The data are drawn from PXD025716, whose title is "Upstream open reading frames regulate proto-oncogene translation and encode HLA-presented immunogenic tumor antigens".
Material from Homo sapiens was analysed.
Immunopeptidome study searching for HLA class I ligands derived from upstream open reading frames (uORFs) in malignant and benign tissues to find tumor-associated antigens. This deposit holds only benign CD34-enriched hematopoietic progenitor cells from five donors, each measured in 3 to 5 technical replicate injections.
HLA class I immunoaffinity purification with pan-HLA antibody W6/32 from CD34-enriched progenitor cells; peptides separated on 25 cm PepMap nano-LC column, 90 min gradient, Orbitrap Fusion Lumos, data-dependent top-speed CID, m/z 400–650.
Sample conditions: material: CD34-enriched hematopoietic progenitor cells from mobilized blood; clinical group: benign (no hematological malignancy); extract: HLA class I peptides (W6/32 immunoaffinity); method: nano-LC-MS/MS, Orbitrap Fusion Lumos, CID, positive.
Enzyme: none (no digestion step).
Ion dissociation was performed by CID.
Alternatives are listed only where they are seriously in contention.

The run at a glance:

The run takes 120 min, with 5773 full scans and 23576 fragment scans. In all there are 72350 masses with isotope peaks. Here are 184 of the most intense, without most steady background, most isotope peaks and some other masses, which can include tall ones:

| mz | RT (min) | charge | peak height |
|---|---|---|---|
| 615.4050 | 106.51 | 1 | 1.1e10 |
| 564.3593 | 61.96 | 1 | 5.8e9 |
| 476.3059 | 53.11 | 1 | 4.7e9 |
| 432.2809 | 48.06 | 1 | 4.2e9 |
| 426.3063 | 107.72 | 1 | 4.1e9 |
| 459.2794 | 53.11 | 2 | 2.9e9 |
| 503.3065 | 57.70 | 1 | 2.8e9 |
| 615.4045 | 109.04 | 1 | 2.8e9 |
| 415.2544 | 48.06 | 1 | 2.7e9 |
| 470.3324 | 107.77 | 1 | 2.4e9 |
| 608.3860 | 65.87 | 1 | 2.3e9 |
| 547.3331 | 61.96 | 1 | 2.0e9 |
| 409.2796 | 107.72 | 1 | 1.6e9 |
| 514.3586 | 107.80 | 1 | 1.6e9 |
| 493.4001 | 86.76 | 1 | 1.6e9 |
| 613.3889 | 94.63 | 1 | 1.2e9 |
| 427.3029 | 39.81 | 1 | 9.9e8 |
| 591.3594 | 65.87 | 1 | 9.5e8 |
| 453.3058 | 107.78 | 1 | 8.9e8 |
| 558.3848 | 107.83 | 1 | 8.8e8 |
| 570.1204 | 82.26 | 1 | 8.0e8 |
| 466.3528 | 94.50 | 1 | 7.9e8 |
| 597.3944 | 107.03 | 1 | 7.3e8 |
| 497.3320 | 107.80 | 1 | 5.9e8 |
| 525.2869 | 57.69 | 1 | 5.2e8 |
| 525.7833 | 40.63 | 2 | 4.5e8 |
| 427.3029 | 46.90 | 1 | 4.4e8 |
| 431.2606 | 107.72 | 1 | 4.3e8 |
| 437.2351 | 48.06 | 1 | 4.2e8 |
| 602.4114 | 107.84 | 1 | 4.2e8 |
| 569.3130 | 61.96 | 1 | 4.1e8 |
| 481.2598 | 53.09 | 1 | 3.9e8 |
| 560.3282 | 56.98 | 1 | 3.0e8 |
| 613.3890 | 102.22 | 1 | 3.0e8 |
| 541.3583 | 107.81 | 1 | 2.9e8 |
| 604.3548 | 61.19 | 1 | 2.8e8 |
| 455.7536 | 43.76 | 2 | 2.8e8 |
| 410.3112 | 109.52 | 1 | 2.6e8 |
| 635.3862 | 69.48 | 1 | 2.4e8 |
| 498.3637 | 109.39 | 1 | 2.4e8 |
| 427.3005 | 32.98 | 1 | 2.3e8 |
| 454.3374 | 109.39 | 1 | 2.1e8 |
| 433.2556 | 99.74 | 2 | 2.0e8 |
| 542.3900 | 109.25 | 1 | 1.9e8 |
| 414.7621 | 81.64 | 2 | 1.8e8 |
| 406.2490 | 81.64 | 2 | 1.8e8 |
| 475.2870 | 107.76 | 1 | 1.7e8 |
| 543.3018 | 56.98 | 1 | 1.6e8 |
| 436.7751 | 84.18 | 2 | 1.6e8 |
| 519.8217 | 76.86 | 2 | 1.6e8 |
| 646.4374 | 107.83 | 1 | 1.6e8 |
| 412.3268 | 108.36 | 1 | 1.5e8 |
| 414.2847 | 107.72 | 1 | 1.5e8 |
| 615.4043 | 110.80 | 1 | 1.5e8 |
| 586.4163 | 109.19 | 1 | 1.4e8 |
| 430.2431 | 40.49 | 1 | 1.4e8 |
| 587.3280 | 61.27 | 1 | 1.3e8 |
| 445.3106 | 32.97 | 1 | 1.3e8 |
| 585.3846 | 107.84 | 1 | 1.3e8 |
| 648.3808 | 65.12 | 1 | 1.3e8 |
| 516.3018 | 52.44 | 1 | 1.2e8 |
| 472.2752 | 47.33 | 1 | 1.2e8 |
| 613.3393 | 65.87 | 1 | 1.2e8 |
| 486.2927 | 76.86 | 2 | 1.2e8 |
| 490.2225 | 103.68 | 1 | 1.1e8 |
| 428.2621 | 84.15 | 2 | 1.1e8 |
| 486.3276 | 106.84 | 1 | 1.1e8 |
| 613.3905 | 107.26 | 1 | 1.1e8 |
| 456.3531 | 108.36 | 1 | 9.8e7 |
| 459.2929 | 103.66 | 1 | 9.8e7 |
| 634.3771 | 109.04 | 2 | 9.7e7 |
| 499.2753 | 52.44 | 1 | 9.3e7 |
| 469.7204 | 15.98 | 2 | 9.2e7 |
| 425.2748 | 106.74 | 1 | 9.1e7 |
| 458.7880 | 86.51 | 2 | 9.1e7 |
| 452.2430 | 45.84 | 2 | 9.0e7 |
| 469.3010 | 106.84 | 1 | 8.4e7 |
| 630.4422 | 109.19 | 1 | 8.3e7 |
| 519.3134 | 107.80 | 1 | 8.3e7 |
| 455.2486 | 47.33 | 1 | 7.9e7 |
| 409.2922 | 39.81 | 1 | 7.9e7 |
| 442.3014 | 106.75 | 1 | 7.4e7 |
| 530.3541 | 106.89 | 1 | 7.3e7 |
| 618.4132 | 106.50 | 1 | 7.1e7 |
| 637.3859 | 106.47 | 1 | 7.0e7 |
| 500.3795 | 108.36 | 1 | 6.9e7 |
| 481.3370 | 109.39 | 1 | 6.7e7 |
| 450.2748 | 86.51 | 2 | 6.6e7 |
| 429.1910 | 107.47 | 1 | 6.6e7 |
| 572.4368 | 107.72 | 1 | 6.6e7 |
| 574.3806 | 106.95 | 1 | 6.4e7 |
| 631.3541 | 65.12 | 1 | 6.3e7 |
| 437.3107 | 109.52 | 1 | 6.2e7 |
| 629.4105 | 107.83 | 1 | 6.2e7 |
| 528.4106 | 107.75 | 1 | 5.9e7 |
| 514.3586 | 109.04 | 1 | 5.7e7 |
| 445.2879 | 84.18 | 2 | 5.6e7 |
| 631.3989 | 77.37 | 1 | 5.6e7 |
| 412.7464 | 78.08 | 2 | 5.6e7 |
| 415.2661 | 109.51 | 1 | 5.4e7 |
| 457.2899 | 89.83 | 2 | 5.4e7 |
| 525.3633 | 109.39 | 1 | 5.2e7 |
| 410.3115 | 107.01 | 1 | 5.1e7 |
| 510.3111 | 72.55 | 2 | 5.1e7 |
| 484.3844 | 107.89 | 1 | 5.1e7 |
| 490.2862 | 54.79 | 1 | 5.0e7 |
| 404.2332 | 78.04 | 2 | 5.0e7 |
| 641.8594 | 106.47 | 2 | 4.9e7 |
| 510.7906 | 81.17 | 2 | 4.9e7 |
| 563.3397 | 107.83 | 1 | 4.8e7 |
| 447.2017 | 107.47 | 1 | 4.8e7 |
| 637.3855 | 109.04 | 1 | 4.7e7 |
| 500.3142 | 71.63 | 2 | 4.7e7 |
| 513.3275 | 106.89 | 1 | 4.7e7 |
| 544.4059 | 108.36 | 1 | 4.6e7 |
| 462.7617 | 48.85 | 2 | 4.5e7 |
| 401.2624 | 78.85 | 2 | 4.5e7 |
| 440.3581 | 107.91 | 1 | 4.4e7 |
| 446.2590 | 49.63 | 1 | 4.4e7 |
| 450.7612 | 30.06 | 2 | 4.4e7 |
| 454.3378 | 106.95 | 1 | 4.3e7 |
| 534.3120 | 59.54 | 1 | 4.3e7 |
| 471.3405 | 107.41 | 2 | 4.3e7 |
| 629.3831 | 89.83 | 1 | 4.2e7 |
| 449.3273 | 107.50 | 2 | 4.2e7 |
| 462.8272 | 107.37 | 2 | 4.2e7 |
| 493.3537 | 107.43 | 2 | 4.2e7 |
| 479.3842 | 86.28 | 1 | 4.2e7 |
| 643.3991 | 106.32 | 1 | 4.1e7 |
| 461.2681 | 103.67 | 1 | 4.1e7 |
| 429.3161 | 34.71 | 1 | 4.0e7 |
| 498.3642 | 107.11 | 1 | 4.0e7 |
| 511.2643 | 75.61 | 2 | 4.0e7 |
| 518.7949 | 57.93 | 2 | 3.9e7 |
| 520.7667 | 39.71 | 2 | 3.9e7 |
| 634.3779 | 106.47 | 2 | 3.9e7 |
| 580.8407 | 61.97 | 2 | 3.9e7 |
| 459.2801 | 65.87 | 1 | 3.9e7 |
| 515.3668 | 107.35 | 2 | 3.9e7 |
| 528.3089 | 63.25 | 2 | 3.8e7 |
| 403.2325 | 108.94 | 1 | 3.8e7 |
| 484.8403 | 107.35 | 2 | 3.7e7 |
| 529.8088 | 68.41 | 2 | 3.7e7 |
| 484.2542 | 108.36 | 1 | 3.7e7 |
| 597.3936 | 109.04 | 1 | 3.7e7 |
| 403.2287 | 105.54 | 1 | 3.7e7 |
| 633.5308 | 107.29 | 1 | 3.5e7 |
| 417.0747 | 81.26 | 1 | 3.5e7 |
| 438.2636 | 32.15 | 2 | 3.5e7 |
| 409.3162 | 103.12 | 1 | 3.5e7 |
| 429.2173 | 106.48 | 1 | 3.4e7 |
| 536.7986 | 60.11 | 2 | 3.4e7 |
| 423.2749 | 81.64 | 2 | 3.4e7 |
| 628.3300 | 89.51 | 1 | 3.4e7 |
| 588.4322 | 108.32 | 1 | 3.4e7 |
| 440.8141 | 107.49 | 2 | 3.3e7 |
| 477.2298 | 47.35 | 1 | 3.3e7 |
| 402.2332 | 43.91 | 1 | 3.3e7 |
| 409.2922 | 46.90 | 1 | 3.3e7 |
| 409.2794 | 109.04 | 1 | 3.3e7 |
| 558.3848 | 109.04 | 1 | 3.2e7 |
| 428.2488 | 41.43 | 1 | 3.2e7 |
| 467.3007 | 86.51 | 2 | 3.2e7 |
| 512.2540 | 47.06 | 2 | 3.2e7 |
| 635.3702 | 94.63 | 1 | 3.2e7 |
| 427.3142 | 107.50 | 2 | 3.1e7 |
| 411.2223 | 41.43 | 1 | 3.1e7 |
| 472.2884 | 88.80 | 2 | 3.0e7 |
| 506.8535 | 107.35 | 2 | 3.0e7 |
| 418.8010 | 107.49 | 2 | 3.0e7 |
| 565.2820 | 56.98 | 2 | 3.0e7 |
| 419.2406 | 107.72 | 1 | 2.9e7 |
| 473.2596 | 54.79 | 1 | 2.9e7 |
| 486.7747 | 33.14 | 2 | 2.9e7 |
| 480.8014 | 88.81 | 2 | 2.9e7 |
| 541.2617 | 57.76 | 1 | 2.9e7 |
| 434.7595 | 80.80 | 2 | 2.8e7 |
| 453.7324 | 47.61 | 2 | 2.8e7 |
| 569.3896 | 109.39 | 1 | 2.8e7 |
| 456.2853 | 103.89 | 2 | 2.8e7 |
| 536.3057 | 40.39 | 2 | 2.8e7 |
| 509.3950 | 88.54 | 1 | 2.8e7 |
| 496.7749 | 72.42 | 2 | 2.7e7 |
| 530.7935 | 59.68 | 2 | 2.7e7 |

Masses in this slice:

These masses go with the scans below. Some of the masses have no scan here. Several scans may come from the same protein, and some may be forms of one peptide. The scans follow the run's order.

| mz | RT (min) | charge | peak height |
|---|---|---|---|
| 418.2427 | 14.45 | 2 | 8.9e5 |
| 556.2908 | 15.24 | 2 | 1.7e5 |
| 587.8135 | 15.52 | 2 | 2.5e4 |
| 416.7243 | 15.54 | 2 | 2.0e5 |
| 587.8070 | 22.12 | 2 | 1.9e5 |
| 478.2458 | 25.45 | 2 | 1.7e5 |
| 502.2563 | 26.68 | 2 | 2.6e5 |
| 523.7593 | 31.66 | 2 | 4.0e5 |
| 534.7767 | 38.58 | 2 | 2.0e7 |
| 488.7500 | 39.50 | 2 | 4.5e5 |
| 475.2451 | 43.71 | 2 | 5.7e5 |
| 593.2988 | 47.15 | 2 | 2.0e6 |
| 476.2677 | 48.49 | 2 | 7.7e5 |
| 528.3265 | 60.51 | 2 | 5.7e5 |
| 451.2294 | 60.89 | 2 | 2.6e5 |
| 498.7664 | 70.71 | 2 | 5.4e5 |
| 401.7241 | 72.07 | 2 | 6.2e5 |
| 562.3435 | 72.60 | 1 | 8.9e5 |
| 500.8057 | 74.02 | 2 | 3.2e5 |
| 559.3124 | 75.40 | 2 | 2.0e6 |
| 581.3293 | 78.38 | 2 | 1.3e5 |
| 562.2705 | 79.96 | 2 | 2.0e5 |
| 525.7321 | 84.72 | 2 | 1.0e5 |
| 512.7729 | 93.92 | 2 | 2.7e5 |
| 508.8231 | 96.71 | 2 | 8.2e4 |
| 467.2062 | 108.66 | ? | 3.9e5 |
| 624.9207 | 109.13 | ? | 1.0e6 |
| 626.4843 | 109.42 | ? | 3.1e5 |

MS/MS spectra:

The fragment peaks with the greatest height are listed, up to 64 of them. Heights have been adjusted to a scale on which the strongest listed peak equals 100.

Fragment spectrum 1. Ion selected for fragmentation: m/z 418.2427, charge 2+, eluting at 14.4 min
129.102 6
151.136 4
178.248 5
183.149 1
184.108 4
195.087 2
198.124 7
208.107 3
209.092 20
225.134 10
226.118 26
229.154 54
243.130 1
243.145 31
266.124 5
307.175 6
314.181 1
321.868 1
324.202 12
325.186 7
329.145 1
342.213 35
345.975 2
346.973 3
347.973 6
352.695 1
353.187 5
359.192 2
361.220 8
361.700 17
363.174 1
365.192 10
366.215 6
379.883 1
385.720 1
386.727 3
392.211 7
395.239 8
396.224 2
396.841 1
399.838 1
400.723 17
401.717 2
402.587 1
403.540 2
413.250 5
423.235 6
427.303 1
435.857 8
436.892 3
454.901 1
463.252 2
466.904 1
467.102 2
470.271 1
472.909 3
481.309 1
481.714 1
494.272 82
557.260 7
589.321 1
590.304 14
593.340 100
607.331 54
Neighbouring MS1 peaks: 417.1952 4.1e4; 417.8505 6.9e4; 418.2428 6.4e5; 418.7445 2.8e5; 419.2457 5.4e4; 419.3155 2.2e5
Ions assigned: 593.340 -> y6, 494.272 -> y5, 607.331 -> b6, 229.154 -> y2, 342.213 -> b3, 243.145 -> b2, 226.118 -> b2-NH3, 590.304 -> b6-NH3, 324.202 -> b3-H2O, 365.192 -> internal-VAGH, 225.134 -> b2-H2O, 395.239 -> b4-H2O, 361.220 -> y7 2+, 198.124 -> b4-H2O 2+, 325.186 -> b3-NH3, 366.215 -> y3, 423.235 -> y4, 266.124 -> internal-AGH, 413.250 -> b4, 195.087 -> internal-GH, 396.224 -> b4-NH3, 589.321 -> b6-H2O, 352.695 -> b7 2+, 470.271 -> b5, 363.174 -> internal-AGHP
Sequence: NKVAGHPL
Est. probability: 99%
Protein: Sorting nexin-3 (SNX3, O60493)

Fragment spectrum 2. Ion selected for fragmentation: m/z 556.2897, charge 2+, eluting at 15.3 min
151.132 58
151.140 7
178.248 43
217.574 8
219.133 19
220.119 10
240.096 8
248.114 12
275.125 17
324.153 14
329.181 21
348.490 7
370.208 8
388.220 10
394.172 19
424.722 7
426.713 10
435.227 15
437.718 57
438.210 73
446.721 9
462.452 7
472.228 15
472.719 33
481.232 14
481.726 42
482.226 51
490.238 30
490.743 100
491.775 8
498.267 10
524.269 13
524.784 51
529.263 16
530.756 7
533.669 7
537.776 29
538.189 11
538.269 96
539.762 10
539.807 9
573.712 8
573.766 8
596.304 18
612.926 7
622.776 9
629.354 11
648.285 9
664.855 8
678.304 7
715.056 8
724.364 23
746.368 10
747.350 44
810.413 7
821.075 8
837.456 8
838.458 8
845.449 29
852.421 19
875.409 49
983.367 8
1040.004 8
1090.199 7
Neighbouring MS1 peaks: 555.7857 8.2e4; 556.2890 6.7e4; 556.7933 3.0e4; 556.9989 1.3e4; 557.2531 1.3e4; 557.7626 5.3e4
Ions assigned: 490.743 -> b8 2+, 482.226 -> b8-NH3 2+, 724.364 -> b6, 394.172 -> b3-H2O, 852.421 -> b7, 596.304 -> b5, 275.125 -> b2, 629.354 -> y5, 498.267 -> y4-H2O, 388.220 -> y3, 426.713 -> b7 2+, 370.208 -> y3-H2O, 838.458 -> y7 isotope, 837.456 -> y7
Sequence: HHHALQQQL
Est. probability: 99%
Protein: AT-rich interactive domain-containing protein 1B (ARID1B, Q8NFD5)

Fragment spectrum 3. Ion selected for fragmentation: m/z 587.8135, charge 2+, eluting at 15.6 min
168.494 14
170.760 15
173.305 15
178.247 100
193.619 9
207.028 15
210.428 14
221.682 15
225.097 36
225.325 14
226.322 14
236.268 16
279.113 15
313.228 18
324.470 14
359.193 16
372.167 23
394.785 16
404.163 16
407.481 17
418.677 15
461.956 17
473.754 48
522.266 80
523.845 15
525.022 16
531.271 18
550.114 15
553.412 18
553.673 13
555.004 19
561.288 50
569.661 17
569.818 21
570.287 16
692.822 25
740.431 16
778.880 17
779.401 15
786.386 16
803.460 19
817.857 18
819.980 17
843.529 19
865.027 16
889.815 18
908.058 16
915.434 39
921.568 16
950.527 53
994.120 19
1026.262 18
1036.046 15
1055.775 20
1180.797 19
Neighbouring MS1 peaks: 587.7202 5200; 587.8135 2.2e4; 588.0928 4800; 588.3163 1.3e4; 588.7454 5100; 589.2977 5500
Ions assigned: 522.266 -> b9 2+, 950.527 -> y8, 915.434 -> b8, 225.097 -> b2, 372.167 -> b3, 803.460 -> y7, 786.386 -> b7
Sequence: SHFKQSAEKL
Est. probability: 99%
Protein: Nucleolar RNA helicase 2 (DDX21, Q9NR30)

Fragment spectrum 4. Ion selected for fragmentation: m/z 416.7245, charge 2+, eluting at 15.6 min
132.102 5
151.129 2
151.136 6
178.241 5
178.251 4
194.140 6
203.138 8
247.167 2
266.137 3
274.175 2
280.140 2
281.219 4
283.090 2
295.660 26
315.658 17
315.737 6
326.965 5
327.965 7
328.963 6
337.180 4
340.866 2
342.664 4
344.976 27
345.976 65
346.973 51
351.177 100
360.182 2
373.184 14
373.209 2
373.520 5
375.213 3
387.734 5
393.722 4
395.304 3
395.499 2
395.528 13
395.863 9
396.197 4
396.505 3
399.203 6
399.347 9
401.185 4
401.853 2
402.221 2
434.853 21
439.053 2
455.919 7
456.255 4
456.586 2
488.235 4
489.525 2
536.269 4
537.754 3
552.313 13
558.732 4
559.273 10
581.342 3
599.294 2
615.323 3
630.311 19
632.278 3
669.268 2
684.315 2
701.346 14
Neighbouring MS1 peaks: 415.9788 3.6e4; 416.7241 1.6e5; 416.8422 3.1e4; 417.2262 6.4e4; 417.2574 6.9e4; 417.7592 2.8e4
Ions assigned: 351.177 -> b7 2+, 630.311 -> b6, 315.658 -> b6 2+, 701.346 -> b7, 559.273 -> b5, 203.138 -> y2, 132.102 -> y1, 342.664 -> b7-NH3 2+, 488.235 -> b4, 581.342 -> y6, 274.175 -> y3, 280.140 -> b5 2+, 684.315 -> b7-NH3
Sequence: NHHVAAAL
Est. probability: 99%
Protein: CST complex subunit CTC1 (CTC1, Q2NKJ3)

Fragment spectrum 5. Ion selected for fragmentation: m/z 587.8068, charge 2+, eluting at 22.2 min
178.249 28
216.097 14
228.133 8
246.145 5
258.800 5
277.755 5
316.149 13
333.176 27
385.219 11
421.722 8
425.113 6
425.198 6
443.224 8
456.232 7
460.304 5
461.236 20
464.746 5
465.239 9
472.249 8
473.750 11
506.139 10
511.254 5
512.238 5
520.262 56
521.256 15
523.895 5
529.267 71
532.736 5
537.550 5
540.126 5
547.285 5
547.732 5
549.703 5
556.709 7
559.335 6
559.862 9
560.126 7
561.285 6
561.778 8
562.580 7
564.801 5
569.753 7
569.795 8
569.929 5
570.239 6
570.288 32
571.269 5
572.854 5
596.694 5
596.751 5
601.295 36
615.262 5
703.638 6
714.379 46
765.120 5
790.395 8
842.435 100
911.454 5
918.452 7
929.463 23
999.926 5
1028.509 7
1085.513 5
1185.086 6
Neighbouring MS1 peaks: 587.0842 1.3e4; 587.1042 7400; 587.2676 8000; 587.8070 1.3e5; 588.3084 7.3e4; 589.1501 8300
Ions assigned: 842.435 -> b7, 529.267 -> b9 2+, 520.262 -> b9-H2O 2+, 714.379 -> b6, 601.295 -> b5, 333.176 -> y3, 929.463 -> b8, 461.236 -> y4, 216.097 -> internal-QS, 316.149 -> y3-NH3, 385.219 -> b3, 465.239 -> b8 2+, 790.395 -> y7, 228.133 -> y2-H2O, 443.224 -> y4-H2O, 472.249 -> b4, 421.722 -> b7 2+, 918.452 -> y8, 1028.509 -> y9-H2O, 456.232 -> b8-H2O 2+, 246.145 -> y2, 911.454 -> b8-H2O
Sequence: KQQSELQSQV
Est. probability: 99%
Protein: LIM and SH3 domain protein 1 (LASP1, Q14847)

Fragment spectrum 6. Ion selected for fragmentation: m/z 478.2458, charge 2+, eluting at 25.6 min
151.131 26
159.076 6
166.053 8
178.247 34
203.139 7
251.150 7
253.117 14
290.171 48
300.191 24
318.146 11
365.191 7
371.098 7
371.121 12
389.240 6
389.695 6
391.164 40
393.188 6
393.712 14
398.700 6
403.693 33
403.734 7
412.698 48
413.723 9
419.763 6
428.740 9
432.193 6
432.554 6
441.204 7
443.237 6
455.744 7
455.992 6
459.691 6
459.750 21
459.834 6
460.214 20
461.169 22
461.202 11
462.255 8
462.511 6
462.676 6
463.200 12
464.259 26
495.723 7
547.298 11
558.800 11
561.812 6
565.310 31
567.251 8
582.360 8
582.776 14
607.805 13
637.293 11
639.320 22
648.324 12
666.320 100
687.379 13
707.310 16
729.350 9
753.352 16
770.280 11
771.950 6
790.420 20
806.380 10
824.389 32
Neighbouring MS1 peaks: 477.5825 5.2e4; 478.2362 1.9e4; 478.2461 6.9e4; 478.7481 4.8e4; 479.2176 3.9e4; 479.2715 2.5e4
Ions assigned: 666.320 -> b6, 412.698 -> b8 2+, 290.171 -> y3, 403.693 -> b8-H2O 2+, 824.389 -> b8, 753.352 -> b7, 806.380 -> b8-H2O, 567.251 -> b5, 203.139 -> y2, 389.240 -> y4
Sequence: THQEAVSAL
Est. probability: 95%
Protein: Protein scribble homolog (SCRIB, Q14160)

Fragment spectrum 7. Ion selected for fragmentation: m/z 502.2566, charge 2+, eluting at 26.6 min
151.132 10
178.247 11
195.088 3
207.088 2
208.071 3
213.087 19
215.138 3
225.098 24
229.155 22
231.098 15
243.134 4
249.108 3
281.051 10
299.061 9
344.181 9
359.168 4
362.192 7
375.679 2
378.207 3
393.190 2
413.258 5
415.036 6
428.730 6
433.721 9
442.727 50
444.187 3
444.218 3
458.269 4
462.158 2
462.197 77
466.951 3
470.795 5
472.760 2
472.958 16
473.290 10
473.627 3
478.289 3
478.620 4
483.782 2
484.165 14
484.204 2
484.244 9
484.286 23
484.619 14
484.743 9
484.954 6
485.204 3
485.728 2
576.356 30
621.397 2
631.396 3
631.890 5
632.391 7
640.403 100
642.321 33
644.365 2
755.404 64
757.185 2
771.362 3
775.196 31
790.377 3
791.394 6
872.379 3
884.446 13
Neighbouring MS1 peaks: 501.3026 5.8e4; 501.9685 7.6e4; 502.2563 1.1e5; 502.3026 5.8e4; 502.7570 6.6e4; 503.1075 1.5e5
Ions assigned: 755.404 -> b7, 442.727 -> b8 2+, 642.321 -> b6, 231.098 -> y2-H2O, 884.446 -> b8, 344.181 -> y3-H2O, 433.721 -> b8-H2O 2+, 362.192 -> y3, 359.168 -> b3, 378.207 -> b7 2+, 249.108 -> y2
Sequence: SRDPSVIET
Est. probability: 95%
Protein: Glycoprotein endo-alpha-1,2-mannosidase (MANEA, Q5SRI9)

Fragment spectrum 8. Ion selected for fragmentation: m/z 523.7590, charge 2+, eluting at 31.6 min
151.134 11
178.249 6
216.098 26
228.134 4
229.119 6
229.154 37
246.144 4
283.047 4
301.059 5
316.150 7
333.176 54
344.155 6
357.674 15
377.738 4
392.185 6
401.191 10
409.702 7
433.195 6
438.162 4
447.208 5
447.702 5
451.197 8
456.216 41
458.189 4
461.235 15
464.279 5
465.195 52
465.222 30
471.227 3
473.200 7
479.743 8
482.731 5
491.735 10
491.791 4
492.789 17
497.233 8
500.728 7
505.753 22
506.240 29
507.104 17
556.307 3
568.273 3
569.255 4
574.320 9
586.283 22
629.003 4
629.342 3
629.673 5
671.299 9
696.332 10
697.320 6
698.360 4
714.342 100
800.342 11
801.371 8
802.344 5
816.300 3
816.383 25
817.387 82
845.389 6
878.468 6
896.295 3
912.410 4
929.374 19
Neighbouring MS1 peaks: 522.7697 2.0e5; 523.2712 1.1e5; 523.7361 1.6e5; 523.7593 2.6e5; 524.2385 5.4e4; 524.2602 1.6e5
Against scan 5, the neutral mass is about 128.10 Da lighter. Recurring here: scan 5's y2, y3 and y4. Shifted by that mass: scan 5's b4 to 344.155 (b3 here), b5 to 473.200 (b4 here), b6 to 586.283 (b5 here), b7 to 714.342 (b6 here), b8 to 801.371 (b7 here).
Ions assigned: 714.342 -> b6, 333.176 -> y3, 586.283 -> b5, 461.235 -> y4, 696.332 -> b6-H2O, 574.320 -> y5, 801.371 -> b7, 316.150 -> y3-NH3, 473.200 -> b4, 344.155 -> b3, 697.320 -> b6-NH3, 229.119 -> y2-NH3, 912.410 -> b8-NH3, 246.144 -> y2, 569.255 -> b5-NH3, 228.134 -> y2-H2O, 556.307 -> y5-H2O, 568.273 -> b5-H2O
Sequence: QQSELQSQV
Est. probability: 99%
Protein: LIM and SH3 domain protein 1 (LASP1, Q14847)

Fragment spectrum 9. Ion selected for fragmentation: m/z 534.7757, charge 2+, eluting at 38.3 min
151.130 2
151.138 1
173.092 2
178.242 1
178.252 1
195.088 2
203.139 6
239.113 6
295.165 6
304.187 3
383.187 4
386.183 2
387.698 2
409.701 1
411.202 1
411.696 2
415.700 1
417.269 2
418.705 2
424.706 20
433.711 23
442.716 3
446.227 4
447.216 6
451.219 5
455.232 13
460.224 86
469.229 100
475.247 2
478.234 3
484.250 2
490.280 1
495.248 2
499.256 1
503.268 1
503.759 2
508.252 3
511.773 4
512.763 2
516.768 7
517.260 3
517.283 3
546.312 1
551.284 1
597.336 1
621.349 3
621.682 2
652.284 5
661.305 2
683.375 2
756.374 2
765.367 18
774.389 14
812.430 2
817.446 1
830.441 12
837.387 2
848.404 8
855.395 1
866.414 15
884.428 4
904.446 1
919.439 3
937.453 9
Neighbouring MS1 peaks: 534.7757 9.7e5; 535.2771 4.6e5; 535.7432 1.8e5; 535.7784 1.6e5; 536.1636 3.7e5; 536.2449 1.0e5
Ions assigned: 469.229 -> b8 2+, 460.224 -> b8-H2O 2+, 433.711 -> b7 2+, 424.706 -> b7-H2O 2+, 765.367 -> b6, 866.414 -> b7, 830.441 -> y7, 937.453 -> b8, 848.404 -> b7-H2O, 239.113 -> b2, 203.139 -> y2, 652.284 -> b5, 383.187 -> b6 2+, 304.187 -> y3, 919.439 -> b8-H2O, 484.250 -> y8 2+, 812.430 -> y7-H2O, 173.092 -> internal-TA, 683.375 -> y6, 386.183 -> b3, 475.247 -> y8-H2O 2+, 417.269 -> y4, 546.312 -> y5
Sequence: THFHELTAL
Est. probability: 99%
Protein: DNA mismatch repair protein Msh2 (MSH2, P43246)

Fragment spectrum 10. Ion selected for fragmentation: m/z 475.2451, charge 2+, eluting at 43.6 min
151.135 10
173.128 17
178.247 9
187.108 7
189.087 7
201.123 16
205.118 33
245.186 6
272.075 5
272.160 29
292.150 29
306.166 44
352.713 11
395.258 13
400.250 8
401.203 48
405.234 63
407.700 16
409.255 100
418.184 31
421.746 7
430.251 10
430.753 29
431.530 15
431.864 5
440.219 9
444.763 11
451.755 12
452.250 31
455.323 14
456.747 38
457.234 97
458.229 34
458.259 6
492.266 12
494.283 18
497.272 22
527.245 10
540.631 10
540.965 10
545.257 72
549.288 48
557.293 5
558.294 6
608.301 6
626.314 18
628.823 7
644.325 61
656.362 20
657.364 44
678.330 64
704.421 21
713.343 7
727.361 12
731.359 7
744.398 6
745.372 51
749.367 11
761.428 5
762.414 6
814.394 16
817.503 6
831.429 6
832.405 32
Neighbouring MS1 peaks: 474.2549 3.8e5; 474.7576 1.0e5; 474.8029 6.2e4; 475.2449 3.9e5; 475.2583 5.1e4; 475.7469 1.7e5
Ions assigned: 545.257 -> b6, 678.330 -> y7, 405.234 -> y4, 644.325 -> b7, 745.372 -> b8, 549.288 -> y6, 401.203 -> b4, 306.166 -> y3, 458.229 -> b5, 205.118 -> y2, 832.405 -> b9, 272.160 -> b3, 626.314 -> b7-H2O, 173.128 -> a2, 814.394 -> b9-H2O, 201.123 -> b2, 492.266 -> y5, 727.361 -> b8-H2O, 749.367 -> y8, 527.245 -> b6-H2O, 189.087 -> internal-TS, 187.108 -> y2-H2O, 731.359 -> y8-H2O
Sequence: SLAEGSVTSV
Est. probability: 99%
Protein: X-ray repair cross-complementing protein 5 (XRCC5, P13010)

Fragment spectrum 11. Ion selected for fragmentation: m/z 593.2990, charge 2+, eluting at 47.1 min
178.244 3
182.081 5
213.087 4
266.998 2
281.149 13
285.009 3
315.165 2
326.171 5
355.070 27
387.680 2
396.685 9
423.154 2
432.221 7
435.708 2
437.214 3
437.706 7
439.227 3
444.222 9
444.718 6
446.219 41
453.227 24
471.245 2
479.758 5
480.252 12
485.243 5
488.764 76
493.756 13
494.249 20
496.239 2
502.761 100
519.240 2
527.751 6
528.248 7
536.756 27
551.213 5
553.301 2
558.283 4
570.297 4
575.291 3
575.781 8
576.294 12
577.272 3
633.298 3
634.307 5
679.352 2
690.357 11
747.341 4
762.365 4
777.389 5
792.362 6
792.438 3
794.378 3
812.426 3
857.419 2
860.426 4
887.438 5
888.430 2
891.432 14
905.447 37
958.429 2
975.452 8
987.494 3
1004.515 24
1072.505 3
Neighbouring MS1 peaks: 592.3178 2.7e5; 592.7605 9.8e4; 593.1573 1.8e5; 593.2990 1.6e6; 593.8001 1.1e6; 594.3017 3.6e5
Ions assigned: 502.761 -> b9 2+, 905.447 -> b8, 536.756 -> y9 2+, 1004.515 -> b9, 453.227 -> b8 2+, 494.249 -> b9-NH3 2+, 493.756 -> b9-H2O 2+, 281.149 -> y2, 690.357 -> b6, 444.222 -> b8-H2O 2+, 975.452 -> y8, 528.248 -> y9-NH3 2+, 527.751 -> y9-H2O 2+, 444.718 -> b8-NH3 2+, 777.389 -> b7, 182.081 -> y1, 326.171 -> b3, 887.438 -> b8-H2O, 213.087 -> internal-PD, 747.341 -> y6, 860.426 -> y7, 633.298 -> y5, 577.272 -> internal-PDLNH, 987.494 -> b9-NH3, 1072.505 -> y9, 315.165 -> internal-SQV, 496.239 -> y4, 553.301 -> b5, 958.429 -> y8-NH3
Sequence: LPDLNHSQVY
Est. probability: 99%
Protein: Regulator of nonsense transcripts 1 (UPF1, Q92900)

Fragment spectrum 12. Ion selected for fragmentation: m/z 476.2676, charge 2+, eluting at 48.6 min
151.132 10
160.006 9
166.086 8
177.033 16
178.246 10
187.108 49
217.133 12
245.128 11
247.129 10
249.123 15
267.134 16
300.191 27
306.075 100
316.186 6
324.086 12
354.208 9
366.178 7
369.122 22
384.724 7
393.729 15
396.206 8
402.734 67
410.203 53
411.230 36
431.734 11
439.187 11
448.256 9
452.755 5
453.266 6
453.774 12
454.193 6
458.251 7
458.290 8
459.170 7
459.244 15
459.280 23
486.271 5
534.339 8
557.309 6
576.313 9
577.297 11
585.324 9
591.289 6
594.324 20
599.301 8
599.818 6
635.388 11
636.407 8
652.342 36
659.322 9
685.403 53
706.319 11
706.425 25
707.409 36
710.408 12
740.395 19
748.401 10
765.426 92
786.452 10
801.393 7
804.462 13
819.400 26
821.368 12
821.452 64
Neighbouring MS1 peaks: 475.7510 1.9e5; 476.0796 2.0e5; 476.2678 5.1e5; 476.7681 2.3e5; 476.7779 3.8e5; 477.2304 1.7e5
Ions assigned: 402.734 -> y7 2+, 685.403 -> b6, 707.409 -> y6, 594.324 -> y5, 267.134 -> y2, 393.729 -> b7 2+, 249.123 -> y2-H2O, 804.462 -> y7, 217.133 -> a2, 245.128 -> b2, 577.297 -> y5-NH3, 786.452 -> b7, 448.256 -> y4-H2O, 354.208 -> y6 2+, 576.313 -> y5-H2O, 166.086 -> y1, 384.724 -> b7-H2O 2+, 557.309 -> b5, 486.271 -> b4
Sequence: FPIQAKTF
Est. probability: 99%
Protein: Nucleolar RNA helicase 2 (DDX21, Q9NR30)
Probably mixed in: EHVPGADIL, charge 2, m/z 475.75; its peaks: 366.178 -> b3, 585.324 -> y6, 591.289 -> b6, 706.319 -> b7, 819.400 -> b8, 821.452 -> y8

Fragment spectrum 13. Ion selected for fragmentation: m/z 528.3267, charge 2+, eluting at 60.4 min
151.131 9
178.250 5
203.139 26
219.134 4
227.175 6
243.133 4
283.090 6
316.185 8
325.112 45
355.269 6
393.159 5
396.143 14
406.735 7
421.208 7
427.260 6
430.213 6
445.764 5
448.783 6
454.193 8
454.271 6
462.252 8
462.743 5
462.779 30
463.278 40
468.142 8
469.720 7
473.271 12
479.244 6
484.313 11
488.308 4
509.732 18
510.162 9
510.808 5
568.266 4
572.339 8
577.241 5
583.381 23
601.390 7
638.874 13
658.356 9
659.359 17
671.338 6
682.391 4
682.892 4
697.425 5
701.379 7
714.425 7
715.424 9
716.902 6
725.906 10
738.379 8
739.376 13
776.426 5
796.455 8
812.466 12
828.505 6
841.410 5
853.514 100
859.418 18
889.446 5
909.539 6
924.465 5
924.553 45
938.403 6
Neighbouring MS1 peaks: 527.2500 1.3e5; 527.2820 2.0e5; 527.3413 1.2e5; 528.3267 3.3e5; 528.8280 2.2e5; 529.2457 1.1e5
Ions assigned: 853.514 -> b8, 924.553 -> b9, 462.779 -> b9 2+, 203.139 -> y2, 583.381 -> b5, 473.271 -> y5, 484.313 -> b4, 796.455 -> y8-H2O, 572.339 -> y6, 701.379 -> y7, 427.260 -> b8 2+, 227.175 -> internal-LL, 909.539 -> y9-H2O, 355.269 -> b3, 697.425 -> b6, 243.133 -> internal-LE
Sequence: KLLEVNGVAL
Est. probability: 99%
Protein: Protein scribble homolog (SCRIB, Q14160)

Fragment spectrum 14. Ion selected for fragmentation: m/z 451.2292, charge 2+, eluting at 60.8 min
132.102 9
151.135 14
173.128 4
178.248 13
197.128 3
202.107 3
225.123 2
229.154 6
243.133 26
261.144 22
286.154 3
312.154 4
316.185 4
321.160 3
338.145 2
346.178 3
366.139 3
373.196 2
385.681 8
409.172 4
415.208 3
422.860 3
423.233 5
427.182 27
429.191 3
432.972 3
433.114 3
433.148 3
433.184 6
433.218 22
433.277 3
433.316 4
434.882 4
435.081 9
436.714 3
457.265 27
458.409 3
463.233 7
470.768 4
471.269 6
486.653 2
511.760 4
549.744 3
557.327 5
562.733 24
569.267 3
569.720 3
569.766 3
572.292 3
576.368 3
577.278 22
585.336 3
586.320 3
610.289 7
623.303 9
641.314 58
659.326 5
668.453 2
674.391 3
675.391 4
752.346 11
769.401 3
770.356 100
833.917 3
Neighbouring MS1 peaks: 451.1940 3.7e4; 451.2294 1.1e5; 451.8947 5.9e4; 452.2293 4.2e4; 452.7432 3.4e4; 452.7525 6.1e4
Ions assigned: 770.356 -> b7, 641.314 -> b6, 427.182 -> b4-H2O, 457.265 -> y4, 243.133 -> b2, 261.144 -> y2, 752.346 -> b7-H2O, 623.303 -> b6-H2O, 132.102 -> y1, 659.326 -> y6, 312.154 -> b3-H2O, 197.128 -> internal-PV, 572.292 -> y5, 225.123 -> b2-H2O
Sequence: ELSDPVEL
Est. probability: 99%
Protein: Alpha-1B-glycoprotein (A1BG, P04217)

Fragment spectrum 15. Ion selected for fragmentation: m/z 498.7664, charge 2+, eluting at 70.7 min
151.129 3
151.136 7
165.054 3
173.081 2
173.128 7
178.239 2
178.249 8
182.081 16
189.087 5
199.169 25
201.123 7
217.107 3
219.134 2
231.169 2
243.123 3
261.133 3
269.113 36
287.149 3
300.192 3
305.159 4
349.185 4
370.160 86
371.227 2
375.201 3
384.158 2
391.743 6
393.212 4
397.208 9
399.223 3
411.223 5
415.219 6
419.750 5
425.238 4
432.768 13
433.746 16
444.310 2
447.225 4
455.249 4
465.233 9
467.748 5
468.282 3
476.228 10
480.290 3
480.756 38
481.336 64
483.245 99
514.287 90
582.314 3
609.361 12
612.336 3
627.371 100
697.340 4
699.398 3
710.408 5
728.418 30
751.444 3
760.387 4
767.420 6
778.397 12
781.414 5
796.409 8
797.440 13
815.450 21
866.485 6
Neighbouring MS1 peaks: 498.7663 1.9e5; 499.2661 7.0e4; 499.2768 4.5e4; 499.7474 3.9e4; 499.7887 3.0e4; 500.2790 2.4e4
Ions assigned: 627.371 -> b6, 483.245 -> y4, 514.287 -> b5, 370.160 -> y3, 269.113 -> y2, 728.418 -> b7, 815.450 -> b8, 182.081 -> y1, 797.440 -> b8-H2O, 609.361 -> b6-H2O, 778.397 -> y7-H2O, 397.208 -> b4-H2O, 465.233 -> y4-H2O, 796.409 -> y7, 173.128 -> a2, 201.123 -> b2, 415.219 -> b4, 710.408 -> b7-H2O, 189.087 -> internal-TS, 697.340 -> y6, 582.314 -> y5, 300.192 -> b3
Sequence: TVVDVLTSY
Est. probability: 99%
Protein: Inversin (INVS, Q9Y283)

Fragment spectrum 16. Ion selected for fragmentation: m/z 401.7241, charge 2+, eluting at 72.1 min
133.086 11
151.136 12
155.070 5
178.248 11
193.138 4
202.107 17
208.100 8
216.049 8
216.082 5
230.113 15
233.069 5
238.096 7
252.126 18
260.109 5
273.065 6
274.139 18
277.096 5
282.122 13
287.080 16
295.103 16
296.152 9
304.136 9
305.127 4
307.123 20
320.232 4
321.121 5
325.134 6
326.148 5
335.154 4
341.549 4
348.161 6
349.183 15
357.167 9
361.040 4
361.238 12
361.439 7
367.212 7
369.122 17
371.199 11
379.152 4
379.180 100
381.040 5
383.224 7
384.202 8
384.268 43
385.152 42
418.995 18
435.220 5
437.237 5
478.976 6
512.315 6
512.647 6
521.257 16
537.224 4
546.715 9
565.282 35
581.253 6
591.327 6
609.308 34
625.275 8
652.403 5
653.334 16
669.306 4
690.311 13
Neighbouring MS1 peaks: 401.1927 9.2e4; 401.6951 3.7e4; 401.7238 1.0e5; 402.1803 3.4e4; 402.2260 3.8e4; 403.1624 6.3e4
Ions assigned: none made
Sequence: no confident match

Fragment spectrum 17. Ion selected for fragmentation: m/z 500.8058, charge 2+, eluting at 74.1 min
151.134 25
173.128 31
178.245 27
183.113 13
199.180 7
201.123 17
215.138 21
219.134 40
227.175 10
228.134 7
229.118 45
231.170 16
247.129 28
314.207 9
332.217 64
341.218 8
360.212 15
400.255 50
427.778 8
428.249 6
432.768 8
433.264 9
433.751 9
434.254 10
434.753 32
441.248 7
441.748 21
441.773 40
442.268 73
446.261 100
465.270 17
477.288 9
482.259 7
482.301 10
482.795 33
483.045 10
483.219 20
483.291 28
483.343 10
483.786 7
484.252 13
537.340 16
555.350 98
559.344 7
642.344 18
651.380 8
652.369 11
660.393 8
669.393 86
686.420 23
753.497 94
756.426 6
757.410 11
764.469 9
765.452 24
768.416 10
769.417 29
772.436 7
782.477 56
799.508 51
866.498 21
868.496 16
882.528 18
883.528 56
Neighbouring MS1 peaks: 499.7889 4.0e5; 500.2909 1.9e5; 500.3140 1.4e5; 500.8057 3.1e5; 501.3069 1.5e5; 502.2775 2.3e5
Ions assigned: 446.261 -> y4, 555.350 -> b5, 669.393 -> b6, 442.268 -> b4, 332.217 -> y3, 782.477 -> b7, 883.528 -> b8, 219.134 -> y2, 765.452 -> b7-NH3, 866.498 -> b8-NH3, 215.138 -> internal-TL, 201.123 -> y2-H2O, 537.340 -> b5-H2O, 757.410 -> y7-NH3, 652.369 -> b6-NH3, 227.175 -> b2, 314.207 -> y3-H2O, 764.469 -> b7-H2O, 341.218 -> b3, 660.393 -> y6, 651.380 -> b6-H2O, 228.134 -> internal-LN, 559.344 -> y5, 199.180 -> a2, 756.426 -> y7-H2O, 428.249 -> y4-H2O
Sequence: ILNTLNITV
Est. probability: 98%
Protein: Dolichyl-diphosphooligosaccharide--protein glycosyltransferase subunit STT3B (STT3B, Q8TCJ2)
Probably mixed in: SIIGRLLEV, charge 2, m/z 500.31; its peaks: 247.129 -> y2, 360.212 -> y3, 686.420 -> y6, 753.497 -> b7, 799.508 -> y7

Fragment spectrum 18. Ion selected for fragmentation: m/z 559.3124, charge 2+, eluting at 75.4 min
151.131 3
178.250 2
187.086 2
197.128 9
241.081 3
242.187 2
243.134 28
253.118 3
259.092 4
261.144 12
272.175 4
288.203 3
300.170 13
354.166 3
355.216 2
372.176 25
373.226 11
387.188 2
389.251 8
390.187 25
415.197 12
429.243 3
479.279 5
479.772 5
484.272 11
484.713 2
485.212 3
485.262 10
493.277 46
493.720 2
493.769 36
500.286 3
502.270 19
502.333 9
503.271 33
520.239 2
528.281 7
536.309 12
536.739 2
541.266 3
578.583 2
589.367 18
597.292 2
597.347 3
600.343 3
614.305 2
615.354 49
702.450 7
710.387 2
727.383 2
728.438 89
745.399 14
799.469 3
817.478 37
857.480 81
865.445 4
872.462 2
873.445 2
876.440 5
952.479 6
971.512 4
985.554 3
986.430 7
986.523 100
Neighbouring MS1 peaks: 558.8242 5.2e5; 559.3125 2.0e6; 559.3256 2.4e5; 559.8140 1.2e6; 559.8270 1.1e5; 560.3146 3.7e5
Ions assigned: 986.523 -> b8, 728.438 -> b6, 857.480 -> b7, 615.354 -> b5, 493.769 -> b8 2+, 503.271 -> y4, 243.134 -> y2-H2O, 390.187 -> y3, 372.176 -> y3-H2O, 502.270 -> b4, 745.399 -> y6, 261.144 -> y2, 373.226 -> b3, 485.262 -> y4-H2O, 876.440 -> y7, 259.092 -> internal-EE, 971.512 -> y8-H2O, 597.347 -> b5-H2O, 241.081 -> internal-EE-H2O, 429.243 -> b7 2+, 727.383 -> y6-H2O, 242.187 -> b2, 355.216 -> b3-H2O
Sequence: KLMELLEEI
Est. probability: 99%
Protein: N-alpha-acetyltransferase 20 (NAA20, P61599)

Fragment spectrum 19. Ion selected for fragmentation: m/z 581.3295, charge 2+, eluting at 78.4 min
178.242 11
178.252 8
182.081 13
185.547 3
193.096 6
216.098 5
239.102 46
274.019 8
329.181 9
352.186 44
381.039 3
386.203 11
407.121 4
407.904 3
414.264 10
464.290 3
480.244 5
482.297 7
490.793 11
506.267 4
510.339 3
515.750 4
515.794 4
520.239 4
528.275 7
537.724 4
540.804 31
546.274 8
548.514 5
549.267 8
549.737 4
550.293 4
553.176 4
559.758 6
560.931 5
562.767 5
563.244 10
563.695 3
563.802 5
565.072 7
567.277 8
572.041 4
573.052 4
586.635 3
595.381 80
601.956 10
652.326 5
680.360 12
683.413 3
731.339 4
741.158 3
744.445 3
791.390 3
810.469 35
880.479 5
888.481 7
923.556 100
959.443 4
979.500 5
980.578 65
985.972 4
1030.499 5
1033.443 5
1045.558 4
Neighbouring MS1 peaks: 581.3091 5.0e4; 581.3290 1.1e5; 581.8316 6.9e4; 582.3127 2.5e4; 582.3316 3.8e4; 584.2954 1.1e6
Ions assigned: 923.556 -> b9, 595.381 -> b6, 980.578 -> b10, 239.102 -> y2, 352.186 -> y3, 810.469 -> b8, 182.081 -> y1, 680.360 -> y6, 386.203 -> internal-SQIG, 329.181 -> internal-ISQ, 549.267 -> y5-H2O, 567.277 -> y5, 482.297 -> b5, 880.479 -> y8, 216.098 -> internal-SQ, 480.244 -> y4, 464.290 -> b5-H2O
Sequence: LPASLISQIGY
Est. probability: 99%
Protein: Nucleus accumbens-associated protein 2 (NACC2, Q96BF6)

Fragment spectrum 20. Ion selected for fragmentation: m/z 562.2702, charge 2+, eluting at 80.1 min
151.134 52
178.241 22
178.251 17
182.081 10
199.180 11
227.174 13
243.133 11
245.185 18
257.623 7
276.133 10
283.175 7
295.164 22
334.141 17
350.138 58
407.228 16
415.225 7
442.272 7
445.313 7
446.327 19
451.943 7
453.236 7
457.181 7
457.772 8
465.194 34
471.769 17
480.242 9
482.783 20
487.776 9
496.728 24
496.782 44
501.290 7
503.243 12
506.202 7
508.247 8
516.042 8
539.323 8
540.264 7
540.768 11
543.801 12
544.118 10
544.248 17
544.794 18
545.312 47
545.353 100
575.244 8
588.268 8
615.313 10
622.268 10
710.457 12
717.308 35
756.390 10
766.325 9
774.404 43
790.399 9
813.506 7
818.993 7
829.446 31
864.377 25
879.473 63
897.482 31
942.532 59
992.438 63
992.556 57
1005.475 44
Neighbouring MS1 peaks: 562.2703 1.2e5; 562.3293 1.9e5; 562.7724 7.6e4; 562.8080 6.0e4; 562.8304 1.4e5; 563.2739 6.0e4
Ions assigned: 992.438 -> b8, 717.308 -> b6, 864.377 -> b7, 407.228 -> y3, 227.174 -> b2, 199.180 -> a2, 243.133 -> y2-NH3, 766.325 -> y6, 588.268 -> b5
Sequence: IIMDDEFQL
Est. probability: 90%
Protein: ADP-ribosylation factor-like protein 2-binding protein (ARL2BP, Q9Y2Y0)

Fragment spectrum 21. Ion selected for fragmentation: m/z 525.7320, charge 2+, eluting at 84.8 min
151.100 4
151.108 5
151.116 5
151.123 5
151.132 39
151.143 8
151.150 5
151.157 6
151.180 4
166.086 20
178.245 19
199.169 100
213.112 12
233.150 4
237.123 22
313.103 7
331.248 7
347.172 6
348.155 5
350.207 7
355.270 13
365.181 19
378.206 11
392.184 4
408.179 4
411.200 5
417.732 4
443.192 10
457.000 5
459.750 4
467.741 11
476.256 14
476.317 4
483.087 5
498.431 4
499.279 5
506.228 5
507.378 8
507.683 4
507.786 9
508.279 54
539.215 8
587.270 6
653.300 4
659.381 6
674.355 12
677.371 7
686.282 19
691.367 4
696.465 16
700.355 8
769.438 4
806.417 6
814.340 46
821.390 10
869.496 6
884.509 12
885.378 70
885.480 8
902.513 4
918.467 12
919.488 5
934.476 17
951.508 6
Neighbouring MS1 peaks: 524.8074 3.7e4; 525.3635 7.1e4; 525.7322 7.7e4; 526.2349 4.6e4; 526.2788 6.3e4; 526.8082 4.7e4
Ions assigned: 885.378 -> b7, 814.340 -> b6, 237.123 -> y2, 166.086 -> y1, 686.282 -> b5, 365.181 -> y3, 539.215 -> b4, 347.172 -> y3-H2O, 348.155 -> y3-NH3
Sequence: FFEDFQAF
Est. probability: 95%
Protein: Neurobeachin-like protein 2 (NBEAL2, Q6ZNJ1)

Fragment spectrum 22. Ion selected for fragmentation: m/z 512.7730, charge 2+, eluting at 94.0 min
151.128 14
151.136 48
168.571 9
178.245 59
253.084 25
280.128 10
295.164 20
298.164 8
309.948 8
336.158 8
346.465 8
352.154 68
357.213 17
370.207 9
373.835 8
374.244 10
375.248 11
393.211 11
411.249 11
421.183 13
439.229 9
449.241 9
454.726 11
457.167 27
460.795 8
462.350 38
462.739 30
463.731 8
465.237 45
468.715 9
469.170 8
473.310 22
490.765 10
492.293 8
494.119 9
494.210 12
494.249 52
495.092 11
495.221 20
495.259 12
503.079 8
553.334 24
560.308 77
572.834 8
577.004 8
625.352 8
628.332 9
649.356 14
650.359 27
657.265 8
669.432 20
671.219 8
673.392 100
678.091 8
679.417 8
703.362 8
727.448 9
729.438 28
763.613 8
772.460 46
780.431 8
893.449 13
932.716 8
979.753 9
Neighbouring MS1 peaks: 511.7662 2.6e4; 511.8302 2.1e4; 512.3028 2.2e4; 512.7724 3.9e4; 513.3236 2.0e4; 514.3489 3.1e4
Ions assigned: 673.392 -> b6, 560.308 -> b5, 352.154 -> y3, 772.460 -> b7, 465.237 -> y4, 253.084 -> y2, 649.356 -> y6
Sequence: FLDALIVSM(ox)
Est. probability: 99%
Protein: X-ray repair cross-complementing protein 5 (XRCC5, P13010)
Probably mixed in: IIFVPVPQL, charge 2, m/z 513.32; its peaks: 357.213 -> y3, 374.244 -> b3, 473.310 -> b4, 553.334 -> y5, 669.432 -> b6

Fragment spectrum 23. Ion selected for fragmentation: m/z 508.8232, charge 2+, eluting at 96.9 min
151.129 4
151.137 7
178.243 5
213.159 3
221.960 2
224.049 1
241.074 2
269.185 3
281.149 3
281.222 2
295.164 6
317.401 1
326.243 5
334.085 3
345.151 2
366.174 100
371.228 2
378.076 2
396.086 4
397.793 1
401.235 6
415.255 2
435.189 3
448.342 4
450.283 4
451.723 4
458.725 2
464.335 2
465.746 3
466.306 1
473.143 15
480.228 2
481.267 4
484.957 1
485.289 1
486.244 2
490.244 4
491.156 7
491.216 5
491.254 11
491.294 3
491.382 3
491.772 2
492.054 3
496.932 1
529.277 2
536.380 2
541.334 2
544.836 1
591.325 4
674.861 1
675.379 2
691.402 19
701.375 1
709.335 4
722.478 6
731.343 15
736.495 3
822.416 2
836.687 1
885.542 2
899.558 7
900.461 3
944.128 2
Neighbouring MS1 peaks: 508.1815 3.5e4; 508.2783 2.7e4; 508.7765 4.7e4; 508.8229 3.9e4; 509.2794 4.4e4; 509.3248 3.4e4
Ions assigned: 691.402 -> y6, 899.558 -> b8, 326.243 -> b3, 481.267 -> y4, 281.149 -> y2, 213.159 -> b2, 736.495 -> b7, 536.380 -> b5
Sequence: VLIPISLYV
Est. probability: 90%
Protein: Phospholipid-transporting ATPase VA (ATP10A, O60312) (or a close relative)

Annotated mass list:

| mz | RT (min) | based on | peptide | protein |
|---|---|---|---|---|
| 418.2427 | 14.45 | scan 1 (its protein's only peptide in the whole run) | NKVAGHPL | SNX3 (rests on one peptide) |
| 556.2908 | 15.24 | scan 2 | HHHALQQQL | ARID1B |
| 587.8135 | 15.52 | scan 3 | SHFKQSAEKL | DDX21 |
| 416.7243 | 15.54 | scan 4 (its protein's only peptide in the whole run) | NHHVAAAL | CTC1 (rests on one peptide) |
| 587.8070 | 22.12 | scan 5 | KQQSELQSQV | LASP1 |
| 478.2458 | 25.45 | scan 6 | THQEAVSAL | SCRIB |
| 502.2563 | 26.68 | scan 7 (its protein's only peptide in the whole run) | SRDPSVIET | MANEA (rests on one peptide) |
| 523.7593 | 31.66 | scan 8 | QQSELQSQV | LASP1 |
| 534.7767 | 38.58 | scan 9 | THFHELTAL | MSH2 |
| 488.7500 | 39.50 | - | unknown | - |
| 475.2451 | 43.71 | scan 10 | SLAEGSVTSV | XRCC5 |
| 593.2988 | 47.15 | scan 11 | LPDLNHSQVY | UPF1 |
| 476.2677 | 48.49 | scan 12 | FPIQAKTF | DDX21 |
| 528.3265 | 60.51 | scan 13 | KLLEVNGVAL | SCRIB |
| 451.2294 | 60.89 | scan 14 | ELSDPVEL | A1BG |
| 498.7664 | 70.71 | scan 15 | TVVDVLTSY | INVS |
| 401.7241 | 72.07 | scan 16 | unknown | - |
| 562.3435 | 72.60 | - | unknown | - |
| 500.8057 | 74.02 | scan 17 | ILNTLNITV | STT3B |
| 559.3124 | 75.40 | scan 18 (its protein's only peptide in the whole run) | KLMELLEEI | NAA20 (rests on one peptide) |
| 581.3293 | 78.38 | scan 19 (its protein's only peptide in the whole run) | LPASLISQIGY | NACC2 (rests on one peptide) |
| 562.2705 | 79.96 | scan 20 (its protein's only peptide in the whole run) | IIMDDEFQL | ARL2BP (rests on one peptide) |
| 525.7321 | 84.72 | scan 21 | FFEDFQAF | NBEAL2 |
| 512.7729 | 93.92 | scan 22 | FLDALIVSM(ox) | XRCC5 |
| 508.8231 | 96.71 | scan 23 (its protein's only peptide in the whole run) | VLIPISLYV | ATP10A (or a close relative) (rests on one peptide) |
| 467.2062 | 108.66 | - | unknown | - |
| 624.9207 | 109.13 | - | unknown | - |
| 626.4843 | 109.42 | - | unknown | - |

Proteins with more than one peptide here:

- Scans 3 and 12: 2 peptides of Nucleolar RNA helicase 2 (DDX21, Q9NR30). These scans cover residues 210-217 and 592-601 of its 783 residues.
- Scans 5 and 8: 2 peptides of LIM and SH3 domain protein 1 (LASP1, Q14847). These scans cover residues 75-84 of its 261 residues.
- Scans 6 and 13: 2 peptides of Protein scribble homolog (SCRIB, Q14160). These scans cover residues 779-788 and 1070-1078 of its 1655 residues.
- Scans 10 and 22: 2 peptides of X-ray repair cross-complementing protein 5 (XRCC5, P13010). These scans cover residues 107-115 and 580-589 of its 732 residues.